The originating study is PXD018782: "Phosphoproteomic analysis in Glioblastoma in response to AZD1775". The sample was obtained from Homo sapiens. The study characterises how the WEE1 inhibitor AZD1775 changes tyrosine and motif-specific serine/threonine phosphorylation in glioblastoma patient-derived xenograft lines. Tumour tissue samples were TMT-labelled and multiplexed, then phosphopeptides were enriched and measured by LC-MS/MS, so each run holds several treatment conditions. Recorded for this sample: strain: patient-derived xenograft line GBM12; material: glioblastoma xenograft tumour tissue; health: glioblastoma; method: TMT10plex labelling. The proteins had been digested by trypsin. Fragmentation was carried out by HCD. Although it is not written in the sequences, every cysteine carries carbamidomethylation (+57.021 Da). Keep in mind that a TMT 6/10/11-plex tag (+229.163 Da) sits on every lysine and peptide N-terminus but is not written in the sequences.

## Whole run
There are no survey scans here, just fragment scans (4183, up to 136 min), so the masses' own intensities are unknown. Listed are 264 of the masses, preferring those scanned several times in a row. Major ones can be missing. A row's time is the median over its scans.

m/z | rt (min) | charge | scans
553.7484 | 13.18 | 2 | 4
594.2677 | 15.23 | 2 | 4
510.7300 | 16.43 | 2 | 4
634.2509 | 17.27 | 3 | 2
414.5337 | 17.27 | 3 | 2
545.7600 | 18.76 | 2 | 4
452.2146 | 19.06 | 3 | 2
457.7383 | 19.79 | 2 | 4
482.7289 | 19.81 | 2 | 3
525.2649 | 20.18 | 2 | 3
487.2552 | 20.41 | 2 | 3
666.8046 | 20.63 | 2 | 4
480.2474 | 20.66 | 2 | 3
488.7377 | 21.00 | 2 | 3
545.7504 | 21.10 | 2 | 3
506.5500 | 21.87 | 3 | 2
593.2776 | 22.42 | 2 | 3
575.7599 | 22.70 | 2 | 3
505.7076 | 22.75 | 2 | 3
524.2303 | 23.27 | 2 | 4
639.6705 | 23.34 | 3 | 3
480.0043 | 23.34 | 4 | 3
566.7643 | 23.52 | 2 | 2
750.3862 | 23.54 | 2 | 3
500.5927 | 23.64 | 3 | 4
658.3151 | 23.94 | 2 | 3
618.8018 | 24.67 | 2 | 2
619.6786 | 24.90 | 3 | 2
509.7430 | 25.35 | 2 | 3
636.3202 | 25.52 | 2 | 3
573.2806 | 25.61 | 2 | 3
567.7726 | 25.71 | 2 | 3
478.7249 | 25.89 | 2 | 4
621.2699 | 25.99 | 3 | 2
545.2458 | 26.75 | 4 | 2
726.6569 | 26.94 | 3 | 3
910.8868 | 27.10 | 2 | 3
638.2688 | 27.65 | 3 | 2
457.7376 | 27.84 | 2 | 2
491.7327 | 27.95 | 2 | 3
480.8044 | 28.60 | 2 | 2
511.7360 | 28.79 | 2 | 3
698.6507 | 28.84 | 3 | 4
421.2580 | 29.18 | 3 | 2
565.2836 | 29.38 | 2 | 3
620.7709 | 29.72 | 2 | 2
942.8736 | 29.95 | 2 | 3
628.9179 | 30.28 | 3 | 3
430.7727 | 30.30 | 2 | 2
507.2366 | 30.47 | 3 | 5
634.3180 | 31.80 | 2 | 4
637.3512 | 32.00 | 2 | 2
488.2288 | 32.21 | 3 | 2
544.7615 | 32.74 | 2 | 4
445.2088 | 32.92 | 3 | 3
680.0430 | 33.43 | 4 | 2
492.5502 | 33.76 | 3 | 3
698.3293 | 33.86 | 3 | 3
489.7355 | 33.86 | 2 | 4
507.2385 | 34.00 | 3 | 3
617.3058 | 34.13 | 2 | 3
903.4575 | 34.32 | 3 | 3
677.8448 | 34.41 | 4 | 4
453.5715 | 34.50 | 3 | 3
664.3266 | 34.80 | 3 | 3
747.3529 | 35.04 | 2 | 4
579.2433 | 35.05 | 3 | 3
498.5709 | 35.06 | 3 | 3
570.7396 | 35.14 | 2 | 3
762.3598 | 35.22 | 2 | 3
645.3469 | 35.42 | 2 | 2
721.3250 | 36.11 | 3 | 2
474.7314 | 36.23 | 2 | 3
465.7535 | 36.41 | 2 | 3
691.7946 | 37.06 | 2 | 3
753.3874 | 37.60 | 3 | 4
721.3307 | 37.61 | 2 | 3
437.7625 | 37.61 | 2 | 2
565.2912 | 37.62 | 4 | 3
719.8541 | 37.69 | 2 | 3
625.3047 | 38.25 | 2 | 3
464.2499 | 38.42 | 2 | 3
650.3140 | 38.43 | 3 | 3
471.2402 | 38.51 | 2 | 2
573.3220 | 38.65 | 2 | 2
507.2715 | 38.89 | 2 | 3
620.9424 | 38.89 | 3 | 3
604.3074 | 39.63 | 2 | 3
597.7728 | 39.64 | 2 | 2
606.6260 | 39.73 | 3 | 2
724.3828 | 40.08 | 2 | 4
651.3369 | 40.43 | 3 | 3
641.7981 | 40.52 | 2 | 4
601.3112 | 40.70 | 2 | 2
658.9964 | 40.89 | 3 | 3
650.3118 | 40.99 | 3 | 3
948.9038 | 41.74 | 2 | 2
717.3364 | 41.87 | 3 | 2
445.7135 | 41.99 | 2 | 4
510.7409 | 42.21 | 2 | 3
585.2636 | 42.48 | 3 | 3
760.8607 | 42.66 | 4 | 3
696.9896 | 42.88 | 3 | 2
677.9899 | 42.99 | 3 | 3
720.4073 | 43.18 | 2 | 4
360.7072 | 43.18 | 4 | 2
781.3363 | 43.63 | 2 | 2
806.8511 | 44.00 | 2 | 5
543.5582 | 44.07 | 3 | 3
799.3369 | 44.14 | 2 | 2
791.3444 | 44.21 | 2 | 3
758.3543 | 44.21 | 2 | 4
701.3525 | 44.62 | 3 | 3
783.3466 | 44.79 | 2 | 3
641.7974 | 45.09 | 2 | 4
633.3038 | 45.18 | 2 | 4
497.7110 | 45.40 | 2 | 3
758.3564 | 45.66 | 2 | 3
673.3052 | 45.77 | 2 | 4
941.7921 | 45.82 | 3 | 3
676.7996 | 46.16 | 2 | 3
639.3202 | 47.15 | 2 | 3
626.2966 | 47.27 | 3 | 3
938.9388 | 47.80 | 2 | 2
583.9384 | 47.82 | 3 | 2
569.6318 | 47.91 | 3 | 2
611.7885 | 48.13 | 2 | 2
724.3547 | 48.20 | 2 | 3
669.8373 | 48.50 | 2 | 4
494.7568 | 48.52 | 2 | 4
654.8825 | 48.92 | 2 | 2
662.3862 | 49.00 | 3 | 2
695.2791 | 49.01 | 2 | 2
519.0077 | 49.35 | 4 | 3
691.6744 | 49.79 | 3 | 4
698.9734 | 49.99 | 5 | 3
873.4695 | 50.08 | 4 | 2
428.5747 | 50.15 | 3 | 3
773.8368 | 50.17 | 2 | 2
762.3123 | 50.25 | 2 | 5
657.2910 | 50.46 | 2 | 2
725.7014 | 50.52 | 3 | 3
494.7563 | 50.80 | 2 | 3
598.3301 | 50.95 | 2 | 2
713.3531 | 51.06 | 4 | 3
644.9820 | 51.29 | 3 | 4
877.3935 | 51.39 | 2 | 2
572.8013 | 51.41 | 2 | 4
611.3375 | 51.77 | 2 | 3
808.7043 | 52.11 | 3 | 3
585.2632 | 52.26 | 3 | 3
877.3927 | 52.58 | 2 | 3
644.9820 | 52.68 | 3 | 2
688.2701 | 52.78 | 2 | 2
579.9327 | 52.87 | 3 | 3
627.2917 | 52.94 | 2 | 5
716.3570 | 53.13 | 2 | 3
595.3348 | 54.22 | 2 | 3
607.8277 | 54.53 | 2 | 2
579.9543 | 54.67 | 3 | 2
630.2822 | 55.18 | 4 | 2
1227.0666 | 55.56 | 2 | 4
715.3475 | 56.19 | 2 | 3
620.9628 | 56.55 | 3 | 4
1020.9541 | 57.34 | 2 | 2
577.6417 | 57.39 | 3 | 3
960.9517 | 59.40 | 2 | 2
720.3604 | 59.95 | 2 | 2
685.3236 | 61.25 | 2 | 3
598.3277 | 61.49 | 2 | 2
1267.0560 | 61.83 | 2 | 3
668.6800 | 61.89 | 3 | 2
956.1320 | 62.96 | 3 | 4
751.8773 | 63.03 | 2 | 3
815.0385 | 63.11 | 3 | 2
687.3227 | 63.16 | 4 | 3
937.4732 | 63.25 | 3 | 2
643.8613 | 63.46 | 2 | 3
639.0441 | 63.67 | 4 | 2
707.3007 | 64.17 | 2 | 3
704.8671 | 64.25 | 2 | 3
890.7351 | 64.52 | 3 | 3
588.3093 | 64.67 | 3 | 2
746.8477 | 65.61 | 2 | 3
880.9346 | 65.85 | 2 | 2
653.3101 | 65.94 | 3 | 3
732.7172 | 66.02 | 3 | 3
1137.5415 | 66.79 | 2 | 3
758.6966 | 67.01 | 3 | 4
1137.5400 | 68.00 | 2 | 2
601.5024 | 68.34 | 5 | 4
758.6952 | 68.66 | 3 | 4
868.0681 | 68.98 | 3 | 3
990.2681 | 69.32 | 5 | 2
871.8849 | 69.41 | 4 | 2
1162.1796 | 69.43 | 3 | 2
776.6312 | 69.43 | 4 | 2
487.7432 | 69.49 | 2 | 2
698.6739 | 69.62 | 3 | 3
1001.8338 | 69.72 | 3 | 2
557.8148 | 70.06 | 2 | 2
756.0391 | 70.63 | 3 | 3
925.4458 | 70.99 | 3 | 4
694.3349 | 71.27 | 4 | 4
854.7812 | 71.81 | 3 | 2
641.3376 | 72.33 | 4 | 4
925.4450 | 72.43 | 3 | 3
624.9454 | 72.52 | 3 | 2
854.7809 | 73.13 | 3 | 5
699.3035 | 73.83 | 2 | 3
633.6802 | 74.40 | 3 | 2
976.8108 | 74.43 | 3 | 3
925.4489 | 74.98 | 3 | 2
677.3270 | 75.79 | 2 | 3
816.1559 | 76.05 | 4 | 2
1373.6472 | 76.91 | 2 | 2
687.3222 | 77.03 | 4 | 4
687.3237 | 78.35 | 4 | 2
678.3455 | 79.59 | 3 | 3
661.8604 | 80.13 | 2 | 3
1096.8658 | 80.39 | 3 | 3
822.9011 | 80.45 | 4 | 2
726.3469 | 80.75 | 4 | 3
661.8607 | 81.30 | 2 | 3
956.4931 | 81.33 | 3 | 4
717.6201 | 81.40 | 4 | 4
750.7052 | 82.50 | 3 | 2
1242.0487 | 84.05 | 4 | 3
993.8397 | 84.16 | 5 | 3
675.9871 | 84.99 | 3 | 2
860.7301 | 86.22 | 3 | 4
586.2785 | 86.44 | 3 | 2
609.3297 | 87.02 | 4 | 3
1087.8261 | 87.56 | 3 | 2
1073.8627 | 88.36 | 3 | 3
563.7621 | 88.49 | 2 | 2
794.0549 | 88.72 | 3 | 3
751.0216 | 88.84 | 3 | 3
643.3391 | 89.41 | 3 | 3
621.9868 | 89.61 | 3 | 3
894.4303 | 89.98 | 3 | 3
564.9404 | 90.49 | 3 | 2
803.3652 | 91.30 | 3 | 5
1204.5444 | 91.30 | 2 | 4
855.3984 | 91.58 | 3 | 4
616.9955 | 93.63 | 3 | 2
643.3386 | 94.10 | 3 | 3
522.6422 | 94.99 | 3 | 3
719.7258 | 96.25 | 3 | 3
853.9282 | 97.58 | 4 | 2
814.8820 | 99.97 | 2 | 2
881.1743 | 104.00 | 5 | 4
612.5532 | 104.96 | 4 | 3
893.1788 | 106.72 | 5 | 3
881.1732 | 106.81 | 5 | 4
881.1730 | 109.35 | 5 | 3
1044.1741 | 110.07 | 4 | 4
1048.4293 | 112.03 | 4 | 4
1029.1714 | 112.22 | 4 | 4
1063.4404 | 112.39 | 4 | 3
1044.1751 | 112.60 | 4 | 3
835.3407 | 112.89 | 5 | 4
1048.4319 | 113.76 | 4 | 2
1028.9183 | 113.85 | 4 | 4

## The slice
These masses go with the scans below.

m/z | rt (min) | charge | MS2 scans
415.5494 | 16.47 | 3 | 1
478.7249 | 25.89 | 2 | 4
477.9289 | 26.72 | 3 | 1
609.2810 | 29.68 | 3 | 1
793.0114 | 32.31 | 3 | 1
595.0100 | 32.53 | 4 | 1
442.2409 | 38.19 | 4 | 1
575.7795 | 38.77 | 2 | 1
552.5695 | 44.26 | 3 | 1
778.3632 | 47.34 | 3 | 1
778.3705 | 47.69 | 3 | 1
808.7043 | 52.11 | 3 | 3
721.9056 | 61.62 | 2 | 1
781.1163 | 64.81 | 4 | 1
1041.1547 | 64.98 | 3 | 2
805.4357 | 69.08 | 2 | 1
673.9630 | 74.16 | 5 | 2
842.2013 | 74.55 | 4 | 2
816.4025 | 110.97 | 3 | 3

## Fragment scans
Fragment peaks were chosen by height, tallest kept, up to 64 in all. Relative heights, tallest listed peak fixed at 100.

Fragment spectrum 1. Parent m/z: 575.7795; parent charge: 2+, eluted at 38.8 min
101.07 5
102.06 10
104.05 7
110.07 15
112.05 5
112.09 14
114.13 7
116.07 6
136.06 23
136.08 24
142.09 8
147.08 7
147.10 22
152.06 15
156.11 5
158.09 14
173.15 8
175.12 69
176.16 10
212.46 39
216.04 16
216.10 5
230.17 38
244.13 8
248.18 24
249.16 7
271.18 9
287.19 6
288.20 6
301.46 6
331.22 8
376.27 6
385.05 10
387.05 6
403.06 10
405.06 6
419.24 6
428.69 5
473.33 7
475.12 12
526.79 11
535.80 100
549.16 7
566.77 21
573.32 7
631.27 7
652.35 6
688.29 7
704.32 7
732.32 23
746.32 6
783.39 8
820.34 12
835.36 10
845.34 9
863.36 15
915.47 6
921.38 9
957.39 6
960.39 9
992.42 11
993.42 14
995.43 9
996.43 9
Best match: TGY(ph)TMLR (prob. 0.98)
Ion assignments:
m/z 104.05: M immonium
m/z 112.09: R-NH3 immonium
m/z 136.08: Y immonium
m/z 158.09: y1-NH3+
m/z 175.12: y1+
m/z 216.04: Y(ph) immonium
m/z 230.17: cleaved tag
m/z 271.18: y2-NH3+
m/z 288.20: y2+
m/z 331.22: b1+
m/z 419.24: y3+
m/z 526.79: prec-H3PO4++
m/z 566.77: prec-H2O++
m/z 631.27: b3+
m/z 704.32: a4+
m/z 732.32: b4+
m/z 820.34: y6+
m/z 835.36: a5+
m/z 845.34: b5-H2O+
m/z 863.36: b5+

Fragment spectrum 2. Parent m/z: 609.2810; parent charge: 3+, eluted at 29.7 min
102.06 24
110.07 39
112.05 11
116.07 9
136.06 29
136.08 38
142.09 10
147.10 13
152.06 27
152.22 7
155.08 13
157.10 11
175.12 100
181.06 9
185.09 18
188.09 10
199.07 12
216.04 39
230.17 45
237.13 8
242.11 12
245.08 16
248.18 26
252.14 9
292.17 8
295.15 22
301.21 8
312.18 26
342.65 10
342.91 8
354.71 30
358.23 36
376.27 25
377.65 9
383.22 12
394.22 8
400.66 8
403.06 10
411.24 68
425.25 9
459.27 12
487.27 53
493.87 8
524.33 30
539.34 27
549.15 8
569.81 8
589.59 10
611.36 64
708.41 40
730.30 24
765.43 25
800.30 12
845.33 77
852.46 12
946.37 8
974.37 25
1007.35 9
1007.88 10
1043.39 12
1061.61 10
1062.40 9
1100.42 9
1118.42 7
Best match: QEY(ph)DESGPSIVHR (prob. 0.99)
Ion assignments:
m/z 102.06: E immonium
m/z 110.07: H immonium
m/z 136.08: Y immonium
m/z 155.08: internal-GP
m/z 157.10: internal-PS-CO
m/z 175.12: y1+
m/z 185.09: internal-PS
m/z 216.04: Y(ph) immonium
m/z 230.17: cleaved tag
m/z 237.13: internal-VH
m/z 242.11: internal-SGP
m/z 245.08: internal-DE
m/z 295.15: y2-NH3+
m/z 312.18: y2+
m/z 354.71: y6++
m/z 358.23: b1+
m/z 383.22: y7++
m/z 394.22: y3-NH3+
m/z 411.24: y3+
m/z 459.27: a2+
m/z 487.27: b2+
m/z 524.33: y4+
m/z 611.36: y5+
m/z 708.41: y6+
m/z 730.30: b3+
m/z 765.43: y7+
m/z 845.33: b4+
m/z 852.46: y8+
m/z 946.37: a5+
m/z 974.37: b5+
m/z 1043.39: b6-H2O+
m/z 1100.42: b7-H2O+
m/z 1118.42: b7+

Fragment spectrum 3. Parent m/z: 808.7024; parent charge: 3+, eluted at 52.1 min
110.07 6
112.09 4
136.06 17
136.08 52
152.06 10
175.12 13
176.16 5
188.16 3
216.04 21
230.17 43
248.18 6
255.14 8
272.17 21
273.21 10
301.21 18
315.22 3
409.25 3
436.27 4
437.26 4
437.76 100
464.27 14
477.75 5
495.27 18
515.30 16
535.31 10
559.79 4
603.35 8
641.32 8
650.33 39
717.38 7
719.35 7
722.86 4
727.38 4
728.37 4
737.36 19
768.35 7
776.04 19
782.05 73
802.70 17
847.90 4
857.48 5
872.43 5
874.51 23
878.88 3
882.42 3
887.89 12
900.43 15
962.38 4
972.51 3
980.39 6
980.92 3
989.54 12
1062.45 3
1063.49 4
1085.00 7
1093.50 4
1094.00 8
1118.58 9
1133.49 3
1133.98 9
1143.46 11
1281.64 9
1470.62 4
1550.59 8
Best match: AYADSY(ph)YYEDGGMKPR (prob. 0.85) / AYADSYY(ph)YEDGGMKPR (prob. 0.10)
Same sequence; the site is what is uncertain.
Ion assignments for the leading candidate:
m/z 112.09: R-NH3 immonium
m/z 136.08: Y immonium
m/z 175.12: y1+
m/z 216.04: Y(ph) immonium
m/z 230.17: cleaved tag
m/z 255.14: y2-NH3+
m/z 272.17: y2+
m/z 273.21: a1+
m/z 301.21: b1+
m/z 315.22: y3++
m/z 409.25: y5++
m/z 436.27: a2+
m/z 437.76: y6++
m/z 464.27: b2+
m/z 495.27: y7++
m/z 535.31: b3+
m/z 559.79: y8++
m/z 603.35: internal-GGMK
m/z 641.32: y9++
m/z 650.33: b4+
m/z 719.35: b5-H2O+
m/z 722.86: y10++
m/z 737.36: b5+
m/z 776.04: prec-H3PO4+++
m/z 802.70: prec-H2O+++
m/z 857.48: y6-NH3+
m/z 874.51: y6+
m/z 878.88: y12-H2O++
m/z 887.89: y12++
m/z 962.38: b6-H2O+
m/z 972.51: y7-NH3+
m/z 980.39: b6+
m/z 980.92: y14++
m/z 989.54: y7+
m/z 1062.45: y15++
m/z 1118.58: y8+
m/z 1143.46: b7+
m/z 1281.64: y9+
m/z 1550.59: b10+

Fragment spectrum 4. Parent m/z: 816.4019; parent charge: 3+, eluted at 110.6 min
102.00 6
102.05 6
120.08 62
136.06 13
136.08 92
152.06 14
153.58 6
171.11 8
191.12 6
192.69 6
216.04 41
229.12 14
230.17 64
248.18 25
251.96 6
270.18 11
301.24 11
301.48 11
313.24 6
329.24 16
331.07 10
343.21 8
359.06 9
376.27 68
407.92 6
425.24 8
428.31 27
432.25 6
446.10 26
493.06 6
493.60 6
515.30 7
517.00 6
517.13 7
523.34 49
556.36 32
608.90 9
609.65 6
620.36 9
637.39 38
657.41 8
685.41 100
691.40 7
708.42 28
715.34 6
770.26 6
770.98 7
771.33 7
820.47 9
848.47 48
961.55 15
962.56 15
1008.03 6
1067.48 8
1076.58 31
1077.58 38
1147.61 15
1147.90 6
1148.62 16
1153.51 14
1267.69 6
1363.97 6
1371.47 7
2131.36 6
Best match: VVQEYIDAFSDY(ph)ANFK (prob. 0.98)
Ion assignments:
m/z 102.05: E immonium
m/z 120.08: F immonium
m/z 136.08: Y immonium
m/z 216.04: Y(ph) immonium
m/z 229.12: internal-ID
m/z 230.17: cleaved tag
m/z 301.24: a1+
m/z 329.24: b1+
m/z 331.07: internal-DY(ph)-CO
m/z 359.06: internal-DY(ph)
m/z 376.27: y1+
m/z 428.31: b2+
m/z 446.10: internal-SDY(ph)
m/z 517.13: internal-SDY(ph)A
m/z 523.34: y2+
m/z 556.36: b3+
m/z 620.36: y3-NH3+
m/z 637.39: y3+
m/z 657.41: a4+
m/z 685.41: b4+
m/z 691.40: y4-NH3+
m/z 708.42: y4+
m/z 820.47: a5+
m/z 848.47: b5+
m/z 961.55: b6+
m/z 962.56: b6+ M+1
m/z 1076.58: b7+
m/z 1077.58: b7+ M+1
m/z 1147.61: b8+
m/z 1148.62: b8+ M+1
m/z 1153.51: y7+

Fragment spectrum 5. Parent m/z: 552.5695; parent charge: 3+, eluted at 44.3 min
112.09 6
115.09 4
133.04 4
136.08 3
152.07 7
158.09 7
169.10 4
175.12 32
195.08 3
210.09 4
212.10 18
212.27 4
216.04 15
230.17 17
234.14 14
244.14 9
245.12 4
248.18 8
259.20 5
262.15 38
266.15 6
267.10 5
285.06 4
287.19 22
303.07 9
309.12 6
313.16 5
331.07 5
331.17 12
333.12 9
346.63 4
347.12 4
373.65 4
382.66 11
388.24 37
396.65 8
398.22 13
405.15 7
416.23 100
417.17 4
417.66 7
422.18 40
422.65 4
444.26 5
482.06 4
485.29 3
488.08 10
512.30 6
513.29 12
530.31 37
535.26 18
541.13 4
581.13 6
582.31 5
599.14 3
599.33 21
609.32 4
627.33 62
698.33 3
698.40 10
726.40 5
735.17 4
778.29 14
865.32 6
Best match: unknown

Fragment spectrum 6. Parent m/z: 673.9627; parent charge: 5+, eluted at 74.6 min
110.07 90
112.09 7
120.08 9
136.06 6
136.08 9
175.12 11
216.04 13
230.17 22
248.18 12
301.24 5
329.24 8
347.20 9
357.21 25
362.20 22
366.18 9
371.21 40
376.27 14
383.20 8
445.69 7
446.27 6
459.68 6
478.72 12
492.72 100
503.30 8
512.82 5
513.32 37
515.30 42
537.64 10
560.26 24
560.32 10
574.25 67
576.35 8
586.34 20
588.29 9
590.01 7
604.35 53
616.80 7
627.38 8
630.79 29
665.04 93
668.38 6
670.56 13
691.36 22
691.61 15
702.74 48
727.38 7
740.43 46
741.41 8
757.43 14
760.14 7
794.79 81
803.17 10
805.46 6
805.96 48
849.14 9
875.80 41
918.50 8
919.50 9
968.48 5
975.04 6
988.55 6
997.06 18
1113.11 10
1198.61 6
Best match: VSSTHY(ph)YLLPERPPYLDKYEK (prob. 0.95)
Ion assignments:
m/z 110.07: H immonium
m/z 112.09: R-NH3 immonium
m/z 136.08: Y immonium
m/z 216.04: Y(ph) immonium
m/z 230.17: cleaved tag
m/z 301.24: a1+
m/z 329.24: b1+
m/z 362.20: b5-H2O++
m/z 371.21: b5++
m/z 376.27: y1+
m/z 383.20: internal-PER
m/z 492.72: b6++
m/z 503.30: b3+
m/z 513.32: y4++
m/z 537.64: y9+++
m/z 574.25: b7++
m/z 576.35: a4+
m/z 586.34: b4-H2O+
m/z 604.35: b4+
m/z 627.38: y6++
m/z 630.79: b8++
m/z 665.04: y12+++
m/z 668.38: y3+
m/z 670.56: prec-NH3^5
m/z 702.74: y13+++
m/z 740.43: y14+++
m/z 741.41: b5+
m/z 757.43: y8++
m/z 794.79: y15+++
m/z 805.96: y9++
m/z 875.80: y16+++
m/z 988.55: y12-NH3++
m/z 997.06: y12++

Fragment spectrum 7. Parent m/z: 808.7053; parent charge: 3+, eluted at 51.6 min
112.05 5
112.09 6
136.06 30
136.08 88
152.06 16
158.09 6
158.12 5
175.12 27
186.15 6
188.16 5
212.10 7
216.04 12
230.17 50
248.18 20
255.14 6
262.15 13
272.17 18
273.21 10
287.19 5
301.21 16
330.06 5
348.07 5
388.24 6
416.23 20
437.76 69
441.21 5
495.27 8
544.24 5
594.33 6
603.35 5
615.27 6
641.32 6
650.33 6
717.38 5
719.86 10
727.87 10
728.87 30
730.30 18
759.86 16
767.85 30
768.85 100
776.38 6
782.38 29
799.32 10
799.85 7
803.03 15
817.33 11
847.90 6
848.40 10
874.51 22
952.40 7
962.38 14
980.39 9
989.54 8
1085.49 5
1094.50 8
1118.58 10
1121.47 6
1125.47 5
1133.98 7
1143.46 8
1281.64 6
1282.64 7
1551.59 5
The same precursor as scan 3. A modification may sit on another residue here, which would move the fragments between the two sites. Shared peaks include that scan's y2+, y6+, y6++, y7+, y7++, y8+, y9+ and y9++.
Best match: AY(ph)ADSYYYEDGGMKPR (prob. 0.99)
Ion assignments:
m/z 112.09: R-NH3 immonium
m/z 136.08: Y immonium
m/z 158.09: y1-NH3+
m/z 175.12: y1+
m/z 216.04: Y(ph) immonium
m/z 230.17: cleaved tag
m/z 255.14: y2-NH3+
m/z 272.17: y2+
m/z 273.21: a1+
m/z 301.21: b1+
m/z 437.76: y6++
m/z 495.27: y7++
m/z 544.24: b2+
m/z 603.35: internal-GGMK
m/z 615.27: b3+
m/z 641.32: y9++
m/z 730.30: b4+
m/z 799.32: b5-H2O+
m/z 803.03: prec-NH3+++
m/z 817.33: b5+
m/z 847.90: y12++
m/z 848.40: y12++ M+1
m/z 874.51: y6+
m/z 952.40: a6+
m/z 962.38: b6-H2O+
m/z 980.39: b6+
m/z 989.54: y7+
m/z 1118.58: y8+
m/z 1143.46: b7+
m/z 1281.64: y9+
m/z 1282.64: y9+ M+1

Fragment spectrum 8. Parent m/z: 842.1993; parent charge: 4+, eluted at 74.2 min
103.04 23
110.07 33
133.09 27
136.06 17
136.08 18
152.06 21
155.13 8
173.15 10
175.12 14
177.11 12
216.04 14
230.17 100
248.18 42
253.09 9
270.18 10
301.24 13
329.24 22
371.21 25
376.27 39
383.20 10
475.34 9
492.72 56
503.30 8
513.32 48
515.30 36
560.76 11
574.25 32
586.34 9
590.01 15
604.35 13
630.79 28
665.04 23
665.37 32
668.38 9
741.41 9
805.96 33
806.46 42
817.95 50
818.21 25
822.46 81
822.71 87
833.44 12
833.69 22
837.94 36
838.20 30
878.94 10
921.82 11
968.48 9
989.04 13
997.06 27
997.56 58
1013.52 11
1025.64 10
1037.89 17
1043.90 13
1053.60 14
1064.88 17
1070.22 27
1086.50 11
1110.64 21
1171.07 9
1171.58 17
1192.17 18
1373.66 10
Same neutral mass as scan 6, at another charge and at about the same time. Recurring here: that scan's b7++, b8++, y1+, y3+, y4++, y9++, y12++ and y12+++.
Best match: VSSTHY(ph)YLLPERPPYLDKYEK (prob. 0.98)
Ion assignments:
m/z 110.07: H immonium
m/z 136.08: Y immonium
m/z 216.04: Y(ph) immonium
m/z 230.17: cleaved tag
m/z 301.24: a1+
m/z 329.24: b1+
m/z 371.21: b5++
m/z 376.27: y1+
m/z 383.20: internal-PER
m/z 492.72: b6++
m/z 503.30: b3+
m/z 513.32: y4++
m/z 574.25: b7++
m/z 586.34: b4-H2O+
m/z 604.35: b4+
m/z 630.79: b8++
m/z 665.04: y12+++
m/z 665.37: y12+++ M+1
m/z 668.38: y3+
m/z 741.41: b5+
m/z 805.96: y9++
m/z 806.46: y9++ M+1
m/z 837.94: prec-NH3++++
m/z 838.20: prec-NH3++++ M+1
m/z 997.06: y12++
m/z 997.56: y12++ M+1
m/z 1025.64: y4+
m/z 1053.60: y13++
m/z 1171.07: b17++
m/z 1171.58: b17++ M+1
m/z 1373.66: b9+

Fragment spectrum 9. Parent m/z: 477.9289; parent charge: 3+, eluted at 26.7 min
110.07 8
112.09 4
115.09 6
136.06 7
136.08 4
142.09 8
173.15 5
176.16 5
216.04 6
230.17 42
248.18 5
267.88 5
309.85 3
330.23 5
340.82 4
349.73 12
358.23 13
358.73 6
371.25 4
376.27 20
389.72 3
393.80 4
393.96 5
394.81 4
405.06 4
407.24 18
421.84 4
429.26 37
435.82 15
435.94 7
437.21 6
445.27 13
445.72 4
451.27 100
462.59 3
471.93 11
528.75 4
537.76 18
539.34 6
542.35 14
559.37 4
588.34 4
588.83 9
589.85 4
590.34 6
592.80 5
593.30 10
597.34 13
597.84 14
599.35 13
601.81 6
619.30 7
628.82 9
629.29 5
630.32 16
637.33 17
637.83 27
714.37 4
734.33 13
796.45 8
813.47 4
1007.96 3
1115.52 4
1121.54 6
Best match: QALRDY(ph)K (prob. 0.99)
Ion assignments:
m/z 112.09: R-NH3 immonium
m/z 136.08: Y immonium
m/z 216.04: Y(ph) immonium
m/z 230.17: cleaved tag
m/z 330.23: a1+
m/z 349.73: b4++
m/z 358.23: b1+
m/z 376.27: y1+
m/z 407.24: b5++
m/z 429.26: b2+
m/z 437.21: y4-NH3++
m/z 445.27: prec-H3PO4+++
m/z 445.72: y4++
m/z 471.93: prec-H2O+++
m/z 528.75: b6++
m/z 542.35: b3+
m/z 619.30: y2+
m/z 734.33: y3+
m/z 796.45: b5-NH3+
m/z 813.47: b5+

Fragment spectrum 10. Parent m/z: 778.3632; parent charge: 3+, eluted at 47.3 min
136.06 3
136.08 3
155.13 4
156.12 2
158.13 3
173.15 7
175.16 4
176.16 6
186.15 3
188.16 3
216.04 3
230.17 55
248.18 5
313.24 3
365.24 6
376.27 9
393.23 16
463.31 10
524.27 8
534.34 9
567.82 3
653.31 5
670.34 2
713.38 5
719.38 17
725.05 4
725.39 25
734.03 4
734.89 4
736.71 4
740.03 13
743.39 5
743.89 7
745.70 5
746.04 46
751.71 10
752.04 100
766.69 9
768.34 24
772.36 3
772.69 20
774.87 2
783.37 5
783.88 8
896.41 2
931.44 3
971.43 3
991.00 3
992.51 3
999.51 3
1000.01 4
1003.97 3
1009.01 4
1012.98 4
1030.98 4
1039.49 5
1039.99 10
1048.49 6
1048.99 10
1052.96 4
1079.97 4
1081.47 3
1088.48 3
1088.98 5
Best match: YMEDSTY(ph)Y(ph)KASK (prob. 0.90)
Ion assignments:
m/z 136.08: Y immonium
m/z 216.04: Y(ph) immonium
m/z 230.17: cleaved tag
m/z 365.24: a1+
m/z 376.27: y1+
m/z 393.23: b1+
m/z 463.31: y2+
m/z 524.27: b2+
m/z 534.34: y3+
m/z 567.82: y5++
m/z 653.31: b3+
m/z 745.70: prec-H3PO4+++
m/z 768.34: b4+
m/z 772.36: prec-H2O+++
m/z 772.69: prec-NH3+++
m/z 783.37: y8++
m/z 783.88: y8++ M+1
m/z 896.41: y10-H2O++

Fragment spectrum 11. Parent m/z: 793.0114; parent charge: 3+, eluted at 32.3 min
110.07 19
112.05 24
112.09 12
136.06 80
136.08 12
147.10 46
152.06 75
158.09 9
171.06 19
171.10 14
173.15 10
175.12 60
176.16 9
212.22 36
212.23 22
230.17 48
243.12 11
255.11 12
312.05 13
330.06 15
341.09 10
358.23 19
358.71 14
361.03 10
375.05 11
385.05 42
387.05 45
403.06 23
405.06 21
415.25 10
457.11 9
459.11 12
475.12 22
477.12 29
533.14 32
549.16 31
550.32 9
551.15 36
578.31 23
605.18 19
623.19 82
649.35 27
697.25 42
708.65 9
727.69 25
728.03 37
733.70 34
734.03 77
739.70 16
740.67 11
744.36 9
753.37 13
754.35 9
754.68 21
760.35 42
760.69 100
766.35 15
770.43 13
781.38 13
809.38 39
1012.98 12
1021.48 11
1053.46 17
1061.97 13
Best match: QGYACPY(ph)Y(ph)HNSKDR (prob. 0.55) / QGYACPYY(ph)HNS(ph)KDR (prob. 0.20) / QGYACPY(ph)YHNS(ph)KDR (prob. 0.15)
Same sequence; the site is what is uncertain.
Ion assignments for the leading candidate:
m/z 110.07: H immonium
m/z 112.09: R-NH3 immonium
m/z 136.08: Y immonium
m/z 158.09: y1-NH3+
m/z 175.12: y1+
m/z 230.17: cleaved tag
m/z 358.23: b1+
m/z 358.71: y4-H2O++
m/z 415.25: b2+
m/z 550.32: a3+
m/z 578.31: b3+
m/z 649.35: b4+
m/z 760.35: prec-H3PO4+++
m/z 760.69: prec-H3PO4+++ M+1
m/z 781.38: a5+
m/z 809.38: b5+

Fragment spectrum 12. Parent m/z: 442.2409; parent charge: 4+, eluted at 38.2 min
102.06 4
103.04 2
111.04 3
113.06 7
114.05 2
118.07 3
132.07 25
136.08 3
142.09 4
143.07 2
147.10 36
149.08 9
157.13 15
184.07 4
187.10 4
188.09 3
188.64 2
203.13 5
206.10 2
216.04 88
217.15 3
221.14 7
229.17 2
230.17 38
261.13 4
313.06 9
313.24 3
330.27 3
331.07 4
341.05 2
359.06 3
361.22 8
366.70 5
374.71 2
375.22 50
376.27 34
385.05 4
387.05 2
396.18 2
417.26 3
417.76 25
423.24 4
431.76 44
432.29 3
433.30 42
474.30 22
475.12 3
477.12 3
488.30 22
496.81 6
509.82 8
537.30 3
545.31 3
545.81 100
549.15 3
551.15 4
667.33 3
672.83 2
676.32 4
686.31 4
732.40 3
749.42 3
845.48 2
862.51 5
Best match: HRPELIDY(ph)GK (prob. 0.99)
Ion assignments:
m/z 102.06: E immonium
m/z 136.08: Y immonium
m/z 188.64: y1++
m/z 216.04: Y(ph) immonium
m/z 217.15: y2++
m/z 230.17: cleaved tag
m/z 331.07: internal-DY(ph)-CO
m/z 359.06: internal-DY(ph)
m/z 366.70: b4-NH3++
m/z 375.22: b4++
m/z 376.27: y1+
m/z 396.18: y4++
m/z 423.24: b5-NH3++
m/z 431.76: b5++
m/z 433.30: y2+
m/z 488.30: b6++
m/z 537.30: b7-NH3++
m/z 545.81: b7++
m/z 667.33: b8++
m/z 676.32: y3+
m/z 732.40: b4-NH3+
m/z 749.42: b4+
m/z 845.48: b5-NH3+
m/z 862.51: b5+

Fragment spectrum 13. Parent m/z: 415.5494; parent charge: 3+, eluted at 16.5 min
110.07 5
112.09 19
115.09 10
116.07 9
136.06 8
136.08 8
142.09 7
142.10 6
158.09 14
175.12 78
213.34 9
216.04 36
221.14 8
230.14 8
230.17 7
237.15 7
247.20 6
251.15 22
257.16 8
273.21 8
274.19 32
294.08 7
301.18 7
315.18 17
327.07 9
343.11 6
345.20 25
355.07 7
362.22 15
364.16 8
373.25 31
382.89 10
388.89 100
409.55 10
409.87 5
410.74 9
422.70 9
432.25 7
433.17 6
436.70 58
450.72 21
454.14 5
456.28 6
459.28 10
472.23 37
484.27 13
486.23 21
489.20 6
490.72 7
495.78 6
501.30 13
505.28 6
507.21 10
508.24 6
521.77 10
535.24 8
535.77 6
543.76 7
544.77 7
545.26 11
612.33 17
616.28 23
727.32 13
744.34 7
Best match: DRQY(ph)VVR (prob. 0.99)
Ion assignments:
m/z 112.09: R-NH3 immonium
m/z 136.08: Y immonium
m/z 158.09: y1-NH3+
m/z 175.12: y1+
m/z 216.04: Y(ph) immonium
m/z 230.17: cleaved tag
m/z 251.15: b2++
m/z 257.16: y2-NH3+
m/z 274.19: y2+
m/z 315.18: b3++
m/z 343.11: internal-Y(ph)V
m/z 345.20: b1+
m/z 364.16: y5-NH3++
m/z 373.25: y3+
m/z 382.89: prec-H3PO4+++
m/z 409.55: prec-H2O+++
m/z 409.87: prec-NH3+++
m/z 436.70: b4++
m/z 450.72: y6++
m/z 484.27: b2-NH3+
m/z 486.23: b5++
m/z 501.30: b2+
m/z 535.77: b6++
m/z 612.33: b3-NH3+
m/z 616.28: y4+
m/z 727.32: y5-NH3+
m/z 744.34: y5+

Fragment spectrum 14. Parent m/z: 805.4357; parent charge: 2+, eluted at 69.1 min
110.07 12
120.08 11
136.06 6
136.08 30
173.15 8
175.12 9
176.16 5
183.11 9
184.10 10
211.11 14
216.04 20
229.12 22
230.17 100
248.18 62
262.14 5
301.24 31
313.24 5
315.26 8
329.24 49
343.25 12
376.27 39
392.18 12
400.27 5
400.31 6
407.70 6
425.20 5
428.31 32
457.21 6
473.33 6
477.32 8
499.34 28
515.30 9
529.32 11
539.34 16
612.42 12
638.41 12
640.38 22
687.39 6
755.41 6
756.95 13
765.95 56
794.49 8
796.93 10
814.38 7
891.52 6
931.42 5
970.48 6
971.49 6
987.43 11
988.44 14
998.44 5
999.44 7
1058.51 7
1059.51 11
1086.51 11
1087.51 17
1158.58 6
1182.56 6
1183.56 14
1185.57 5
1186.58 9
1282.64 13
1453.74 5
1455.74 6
Best match: VVAIY(ph)DYTK (prob. 0.99)
Ion assignments:
m/z 136.08: Y immonium
m/z 216.04: Y(ph) immonium
m/z 230.17: cleaved tag
m/z 301.24: a1+
m/z 329.24: b1+
m/z 376.27: y1+
m/z 400.31: a2+
m/z 428.31: b2+
m/z 477.32: y2+
m/z 499.34: b3+
m/z 612.42: b4+
m/z 640.38: y3+
m/z 755.41: y4+
m/z 970.48: b6+
m/z 971.49: b6+ M+1
m/z 998.44: y5+
m/z 1182.56: y7+

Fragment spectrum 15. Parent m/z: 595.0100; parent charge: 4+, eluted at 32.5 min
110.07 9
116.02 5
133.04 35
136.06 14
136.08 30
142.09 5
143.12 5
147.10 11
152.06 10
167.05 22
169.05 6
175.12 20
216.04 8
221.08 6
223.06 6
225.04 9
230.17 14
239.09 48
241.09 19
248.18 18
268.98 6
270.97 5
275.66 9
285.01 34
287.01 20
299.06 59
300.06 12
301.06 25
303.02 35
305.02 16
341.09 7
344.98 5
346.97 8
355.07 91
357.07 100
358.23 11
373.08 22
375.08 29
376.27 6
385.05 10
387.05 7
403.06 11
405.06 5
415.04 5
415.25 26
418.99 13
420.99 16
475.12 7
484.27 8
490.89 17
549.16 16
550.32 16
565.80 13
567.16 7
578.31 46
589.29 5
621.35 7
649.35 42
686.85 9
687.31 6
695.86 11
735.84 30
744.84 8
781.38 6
Best match: QGYACPYY(ph)HNS(ph)KDR (prob. 0.55) / QGYACPY(ph)YHNS(ph)KDR (prob. 0.40)
Same sequence; the site is what is uncertain.
Ion assignments for the leading candidate:
m/z 110.07: H immonium
m/z 133.04: C(cam) immonium
m/z 136.08: Y immonium
m/z 175.12: y1+
m/z 216.04: Y(ph) immonium
m/z 230.17: cleaved tag
m/z 358.23: b1+
m/z 415.25: b2+
m/z 484.27: y6-H3PO4++
m/z 550.32: a3+
m/z 578.31: b3+
m/z 621.35: a4+
m/z 649.35: b4+
m/z 687.31: y8-H3PO4++
m/z 735.84: y9-H3PO4++

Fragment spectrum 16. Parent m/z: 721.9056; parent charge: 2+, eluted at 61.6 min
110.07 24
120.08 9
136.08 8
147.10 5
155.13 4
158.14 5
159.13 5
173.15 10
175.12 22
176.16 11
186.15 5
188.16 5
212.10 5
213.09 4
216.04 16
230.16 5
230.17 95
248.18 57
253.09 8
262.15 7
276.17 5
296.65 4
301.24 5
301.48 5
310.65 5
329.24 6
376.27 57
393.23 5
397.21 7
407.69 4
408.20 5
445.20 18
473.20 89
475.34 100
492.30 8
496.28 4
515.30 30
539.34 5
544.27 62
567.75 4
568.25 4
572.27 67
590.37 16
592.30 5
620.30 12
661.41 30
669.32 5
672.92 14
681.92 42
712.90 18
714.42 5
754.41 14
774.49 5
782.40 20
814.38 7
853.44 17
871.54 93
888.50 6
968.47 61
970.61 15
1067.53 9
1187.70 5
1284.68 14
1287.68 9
Best match: Y(ph)VPLADVK (prob. 0.99)
Ion assignments:
m/z 136.08: Y immonium
m/z 216.04: Y(ph) immonium
m/z 230.17: cleaved tag
m/z 376.27: y1+
m/z 397.21: internal-PLAD
m/z 445.20: a1+
m/z 473.20: b1+
m/z 475.34: y2+
m/z 496.28: internal-PLADV
m/z 544.27: a2+
m/z 572.27: b2+
m/z 590.37: y3+
m/z 661.41: y4+
m/z 669.32: b3+
m/z 672.92: prec-H3PO4++
m/z 712.90: prec-H2O++
m/z 754.41: a4+
m/z 774.49: y5+
m/z 782.40: b4+
m/z 853.44: b5+
m/z 871.54: y6+
m/z 968.47: b6+
m/z 970.61: y7+
m/z 1067.53: b7+

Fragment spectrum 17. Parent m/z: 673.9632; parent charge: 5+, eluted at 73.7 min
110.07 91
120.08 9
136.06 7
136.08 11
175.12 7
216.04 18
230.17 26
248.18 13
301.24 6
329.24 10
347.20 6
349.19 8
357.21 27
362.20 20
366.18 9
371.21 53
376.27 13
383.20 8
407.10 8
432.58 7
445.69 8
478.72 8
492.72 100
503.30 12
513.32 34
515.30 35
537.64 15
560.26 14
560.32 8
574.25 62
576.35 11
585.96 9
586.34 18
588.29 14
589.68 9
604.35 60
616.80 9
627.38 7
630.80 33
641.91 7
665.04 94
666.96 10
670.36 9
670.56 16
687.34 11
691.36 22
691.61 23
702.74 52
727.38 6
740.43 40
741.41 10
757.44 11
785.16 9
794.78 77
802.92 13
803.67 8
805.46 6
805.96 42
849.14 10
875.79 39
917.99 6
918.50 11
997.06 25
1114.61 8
The same precursor as scan 6. The peaks in common include scan 6's y9++, y9+++, y12++, y12+++, y13+++, y14+++, y15+++ and y16+++.
Best match: VSSTHY(ph)YLLPERPPYLDKYEK (prob. 0.95) / VSSTHYY(ph)LLPERPPYLDKYEK (prob. 0.05)
Same sequence; the site is what is uncertain.
Ion assignments for the leading candidate:
m/z 110.07: H immonium
m/z 136.08: Y immonium
m/z 216.04: Y(ph) immonium
m/z 230.17: cleaved tag
m/z 301.24: a1+
m/z 329.24: b1+
m/z 362.20: b5-H2O++
m/z 371.21: b5++
m/z 376.27: y1+
m/z 383.20: internal-PER
m/z 407.10: internal-Y(ph)Y
m/z 492.72: b6++
m/z 503.30: b3+
m/z 513.32: y4++
m/z 537.64: y9+++
m/z 574.25: b7++
m/z 576.35: a4+
m/z 585.96: b12+++
m/z 586.34: b4-H2O+
m/z 589.68: y10+++
m/z 604.35: b4+
m/z 627.38: y6++
m/z 630.80: b8++
m/z 665.04: y12+++
m/z 670.36: prec-H2O^5
m/z 670.56: prec-NH3^5
m/z 687.34: b9++
m/z 702.74: y13+++
m/z 740.43: y14+++
m/z 741.41: b5+
m/z 757.44: y8++
m/z 794.78: y15+++
m/z 805.96: y9++
m/z 875.79: y16+++
m/z 997.06: y12++

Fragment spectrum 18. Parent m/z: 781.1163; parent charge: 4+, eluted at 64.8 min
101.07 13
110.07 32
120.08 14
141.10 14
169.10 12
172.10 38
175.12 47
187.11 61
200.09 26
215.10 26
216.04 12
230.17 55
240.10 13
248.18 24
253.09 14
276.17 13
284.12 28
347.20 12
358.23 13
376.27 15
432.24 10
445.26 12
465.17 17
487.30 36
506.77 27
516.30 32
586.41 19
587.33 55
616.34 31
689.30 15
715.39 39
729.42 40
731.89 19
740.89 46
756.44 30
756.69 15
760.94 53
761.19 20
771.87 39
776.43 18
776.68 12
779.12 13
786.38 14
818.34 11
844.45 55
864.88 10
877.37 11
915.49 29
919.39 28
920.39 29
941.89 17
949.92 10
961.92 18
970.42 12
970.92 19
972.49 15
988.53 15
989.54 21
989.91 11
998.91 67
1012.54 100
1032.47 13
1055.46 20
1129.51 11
Best match: ANTAQEQQY(ph)GSHEENLPADLEALQR (prob. 0.98)
Ion assignments:
m/z 101.07: Q immonium
m/z 110.07: H immonium
m/z 141.10: internal-PA-CO
m/z 169.10: internal-PA
m/z 175.12: y1+
m/z 216.04: Y(ph) immonium
m/z 230.17: cleaved tag
m/z 284.12: internal-PAD
m/z 487.30: y4+
m/z 506.77: y9++
m/z 516.30: b3+
m/z 587.33: b4+
m/z 616.34: y5+
m/z 715.39: b5+
m/z 729.42: y6+
m/z 877.37: b13++
m/z 915.49: y8+
m/z 941.89: b14++
m/z 972.49: b7+
m/z 989.91: b15-H2O++
m/z 998.91: b15++
m/z 1012.54: y9+
m/z 1055.46: b16++

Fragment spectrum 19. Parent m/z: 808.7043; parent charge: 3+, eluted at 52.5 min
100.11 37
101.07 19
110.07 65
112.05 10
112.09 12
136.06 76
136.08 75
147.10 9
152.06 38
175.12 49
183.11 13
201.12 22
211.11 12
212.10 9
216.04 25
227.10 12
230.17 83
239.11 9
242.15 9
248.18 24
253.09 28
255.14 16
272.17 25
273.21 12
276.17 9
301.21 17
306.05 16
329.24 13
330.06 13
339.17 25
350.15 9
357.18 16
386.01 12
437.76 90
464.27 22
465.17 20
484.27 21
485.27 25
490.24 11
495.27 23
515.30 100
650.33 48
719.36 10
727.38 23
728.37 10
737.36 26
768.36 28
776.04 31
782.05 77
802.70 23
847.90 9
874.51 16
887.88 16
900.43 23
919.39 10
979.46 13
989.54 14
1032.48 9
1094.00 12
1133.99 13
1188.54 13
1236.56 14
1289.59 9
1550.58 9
The same precursor as scan 7. A modification may sit on another residue here, which would move the fragments between the two sites. Recurring here: scan 7's b1+, y1+, y2+, y6+, y6++, y7+ and y7++.
Best match: AYADSYY(ph)YEDGGMKPR (prob. 0.65) / AYADSYYY(ph)EDGGMKPR (prob. 0.30)
Same sequence; the site is what is uncertain.
Ion assignments for the leading candidate:
m/z 112.09: R-NH3 immonium
m/z 136.08: Y immonium
m/z 175.12: y1+
m/z 216.04: Y(ph) immonium
m/z 230.17: cleaved tag
m/z 255.14: y2-NH3+
m/z 272.17: y2+
m/z 273.21: a1+
m/z 301.21: b1+
m/z 437.76: y6++
m/z 464.27: b2+
m/z 495.27: y7++
m/z 650.33: b4+
m/z 719.36: b5-H2O+
m/z 737.36: b5+
m/z 776.04: prec-H3PO4+++
m/z 802.70: prec-H2O+++
m/z 874.51: y6+
m/z 887.88: y12++
m/z 900.43: b6+
m/z 989.54: y7+
m/z 1550.58: b10+

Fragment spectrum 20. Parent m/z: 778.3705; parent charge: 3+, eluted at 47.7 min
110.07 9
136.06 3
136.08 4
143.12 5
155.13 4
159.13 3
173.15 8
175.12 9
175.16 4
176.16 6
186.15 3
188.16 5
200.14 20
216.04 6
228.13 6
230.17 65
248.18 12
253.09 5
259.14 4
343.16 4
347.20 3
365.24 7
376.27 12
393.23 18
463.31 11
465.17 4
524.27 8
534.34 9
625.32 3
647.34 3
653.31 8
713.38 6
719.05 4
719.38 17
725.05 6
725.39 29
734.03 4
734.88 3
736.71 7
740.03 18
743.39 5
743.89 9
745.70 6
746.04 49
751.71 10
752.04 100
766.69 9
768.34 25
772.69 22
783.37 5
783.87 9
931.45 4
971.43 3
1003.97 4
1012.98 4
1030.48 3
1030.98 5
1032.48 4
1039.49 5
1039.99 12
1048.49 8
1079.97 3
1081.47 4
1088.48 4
The same precursor as scan 10 and at about the same time. Shared peaks include scan 10's b1+, b2+, b3+, b4+, y1+, y2+, y3+ and y8++.
Best match: YMEDSTY(ph)Y(ph)KASK (prob. 0.75) / none of these (prob. 0.25)
Ion assignments:
m/z 136.08: Y immonium
m/z 216.04: Y(ph) immonium
m/z 230.17: cleaved tag
m/z 365.24: a1+
m/z 376.27: y1+
m/z 393.23: b1+
m/z 463.31: y2+
m/z 524.27: b2+
m/z 534.34: y3+
m/z 625.32: a3+
m/z 653.31: b3+
m/z 745.70: prec-H3PO4+++
m/z 768.34: b4+
m/z 772.69: prec-NH3+++
m/z 783.37: y8++
m/z 783.87: y8++ M+1

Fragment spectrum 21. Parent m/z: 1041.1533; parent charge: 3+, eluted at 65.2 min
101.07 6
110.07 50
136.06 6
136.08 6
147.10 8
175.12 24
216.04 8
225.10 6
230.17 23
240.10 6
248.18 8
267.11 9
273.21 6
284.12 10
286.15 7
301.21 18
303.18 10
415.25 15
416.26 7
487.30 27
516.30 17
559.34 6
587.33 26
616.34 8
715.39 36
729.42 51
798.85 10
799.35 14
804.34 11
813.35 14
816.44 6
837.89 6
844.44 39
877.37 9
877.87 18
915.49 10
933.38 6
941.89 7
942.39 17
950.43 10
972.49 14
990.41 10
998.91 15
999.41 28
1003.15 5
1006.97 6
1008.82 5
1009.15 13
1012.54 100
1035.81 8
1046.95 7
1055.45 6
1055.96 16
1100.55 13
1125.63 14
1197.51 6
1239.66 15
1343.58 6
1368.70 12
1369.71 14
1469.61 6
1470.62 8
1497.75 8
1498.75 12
The same neutral mass as scan 18, in a different charge state and at about the same time. Recurring here: scan 18's b15++, b16++, y1+, y4+, y5+, y6+, y8+ and y9+.
Best match: ANTAQEQQY(ph)GSHEENLPADLEALQR (prob. 0.99)
Ion assignments:
m/z 101.07: Q immonium
m/z 110.07: H immonium
m/z 136.08: Y immonium
m/z 175.12: y1+
m/z 216.04: Y(ph) immonium
m/z 225.10: internal-SH
m/z 230.17: cleaved tag
m/z 267.11: internal-HE
m/z 273.21: a1+
m/z 284.12: internal-PAD
m/z 286.15: y2-NH3+
m/z 301.21: b1+
m/z 303.18: y2+
m/z 415.25: b2+
m/z 416.26: y3+
m/z 487.30: y4+
m/z 516.30: b3+
m/z 559.34: a4+
m/z 587.33: b4+
m/z 616.34: y5+
m/z 715.39: b5+
m/z 729.42: y6+
m/z 804.34: b12-NH3++
m/z 816.44: a6+
m/z 844.44: b6+
m/z 877.37: b13++
m/z 877.87: b13++ M+1
m/z 915.49: y8+
m/z 933.38: b14-NH3++
m/z 941.89: b14++
m/z 972.49: b7+
m/z 990.41: b15-NH3++
m/z 998.91: b15++
m/z 999.41: b15++ M+1
m/z 1012.54: y9+
m/z 1046.95: b16-NH3++
m/z 1055.45: b16++
m/z 1100.55: b8+
m/z 1125.63: y10+
m/z 1239.66: y11+
m/z 1343.58: b9+
m/z 1368.70: y12+
m/z 1369.71: y12+ M+1
m/z 1469.61: b11-H2O+
m/z 1470.62: b11-NH3+
m/z 1497.75: y13+
m/z 1498.75: y13+ M+1

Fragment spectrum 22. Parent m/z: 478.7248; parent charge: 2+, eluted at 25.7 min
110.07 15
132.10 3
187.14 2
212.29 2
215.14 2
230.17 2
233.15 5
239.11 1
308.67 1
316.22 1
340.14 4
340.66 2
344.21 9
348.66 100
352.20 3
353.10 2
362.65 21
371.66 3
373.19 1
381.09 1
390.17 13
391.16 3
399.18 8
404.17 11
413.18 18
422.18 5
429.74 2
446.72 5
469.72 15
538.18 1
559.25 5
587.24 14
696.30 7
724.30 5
Best match: no peptide assigned

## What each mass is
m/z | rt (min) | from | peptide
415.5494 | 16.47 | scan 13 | DRQY(ph)VVR
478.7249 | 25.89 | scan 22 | no label
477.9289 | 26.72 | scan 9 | QALRDY(ph)K
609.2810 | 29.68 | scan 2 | QEY(ph)DESGPSIVHR
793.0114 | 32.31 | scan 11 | QGYACPY(ph)Y(ph)HNSKDR (site uncertain)
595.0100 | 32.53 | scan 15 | QGYACPYY(ph)HNS(ph)KDR (site uncertain)
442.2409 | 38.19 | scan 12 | HRPELIDY(ph)GK
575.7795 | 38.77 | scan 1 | TGY(ph)TMLR
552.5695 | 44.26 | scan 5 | no label
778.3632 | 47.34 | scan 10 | YMEDSTY(ph)Y(ph)KASK
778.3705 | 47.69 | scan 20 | YMEDSTY(ph)Y(ph)KASK (uncertain)
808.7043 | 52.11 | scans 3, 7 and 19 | AY(ph)ADSYYYEDGGMKPR
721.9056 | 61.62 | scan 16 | Y(ph)VPLADVK
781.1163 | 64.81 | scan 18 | ANTAQEQQY(ph)GSHEENLPADLEALQR
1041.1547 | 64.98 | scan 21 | ANTAQEQQY(ph)GSHEENLPADLEALQR
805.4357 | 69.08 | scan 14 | VVAIY(ph)DYTK
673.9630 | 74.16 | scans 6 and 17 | VSSTHY(ph)YLLPERPPYLDKYEK
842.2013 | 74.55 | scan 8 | VSSTHY(ph)YLLPERPPYLDKYEK
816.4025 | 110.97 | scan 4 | VVQEYIDAFSDY(ph)ANFK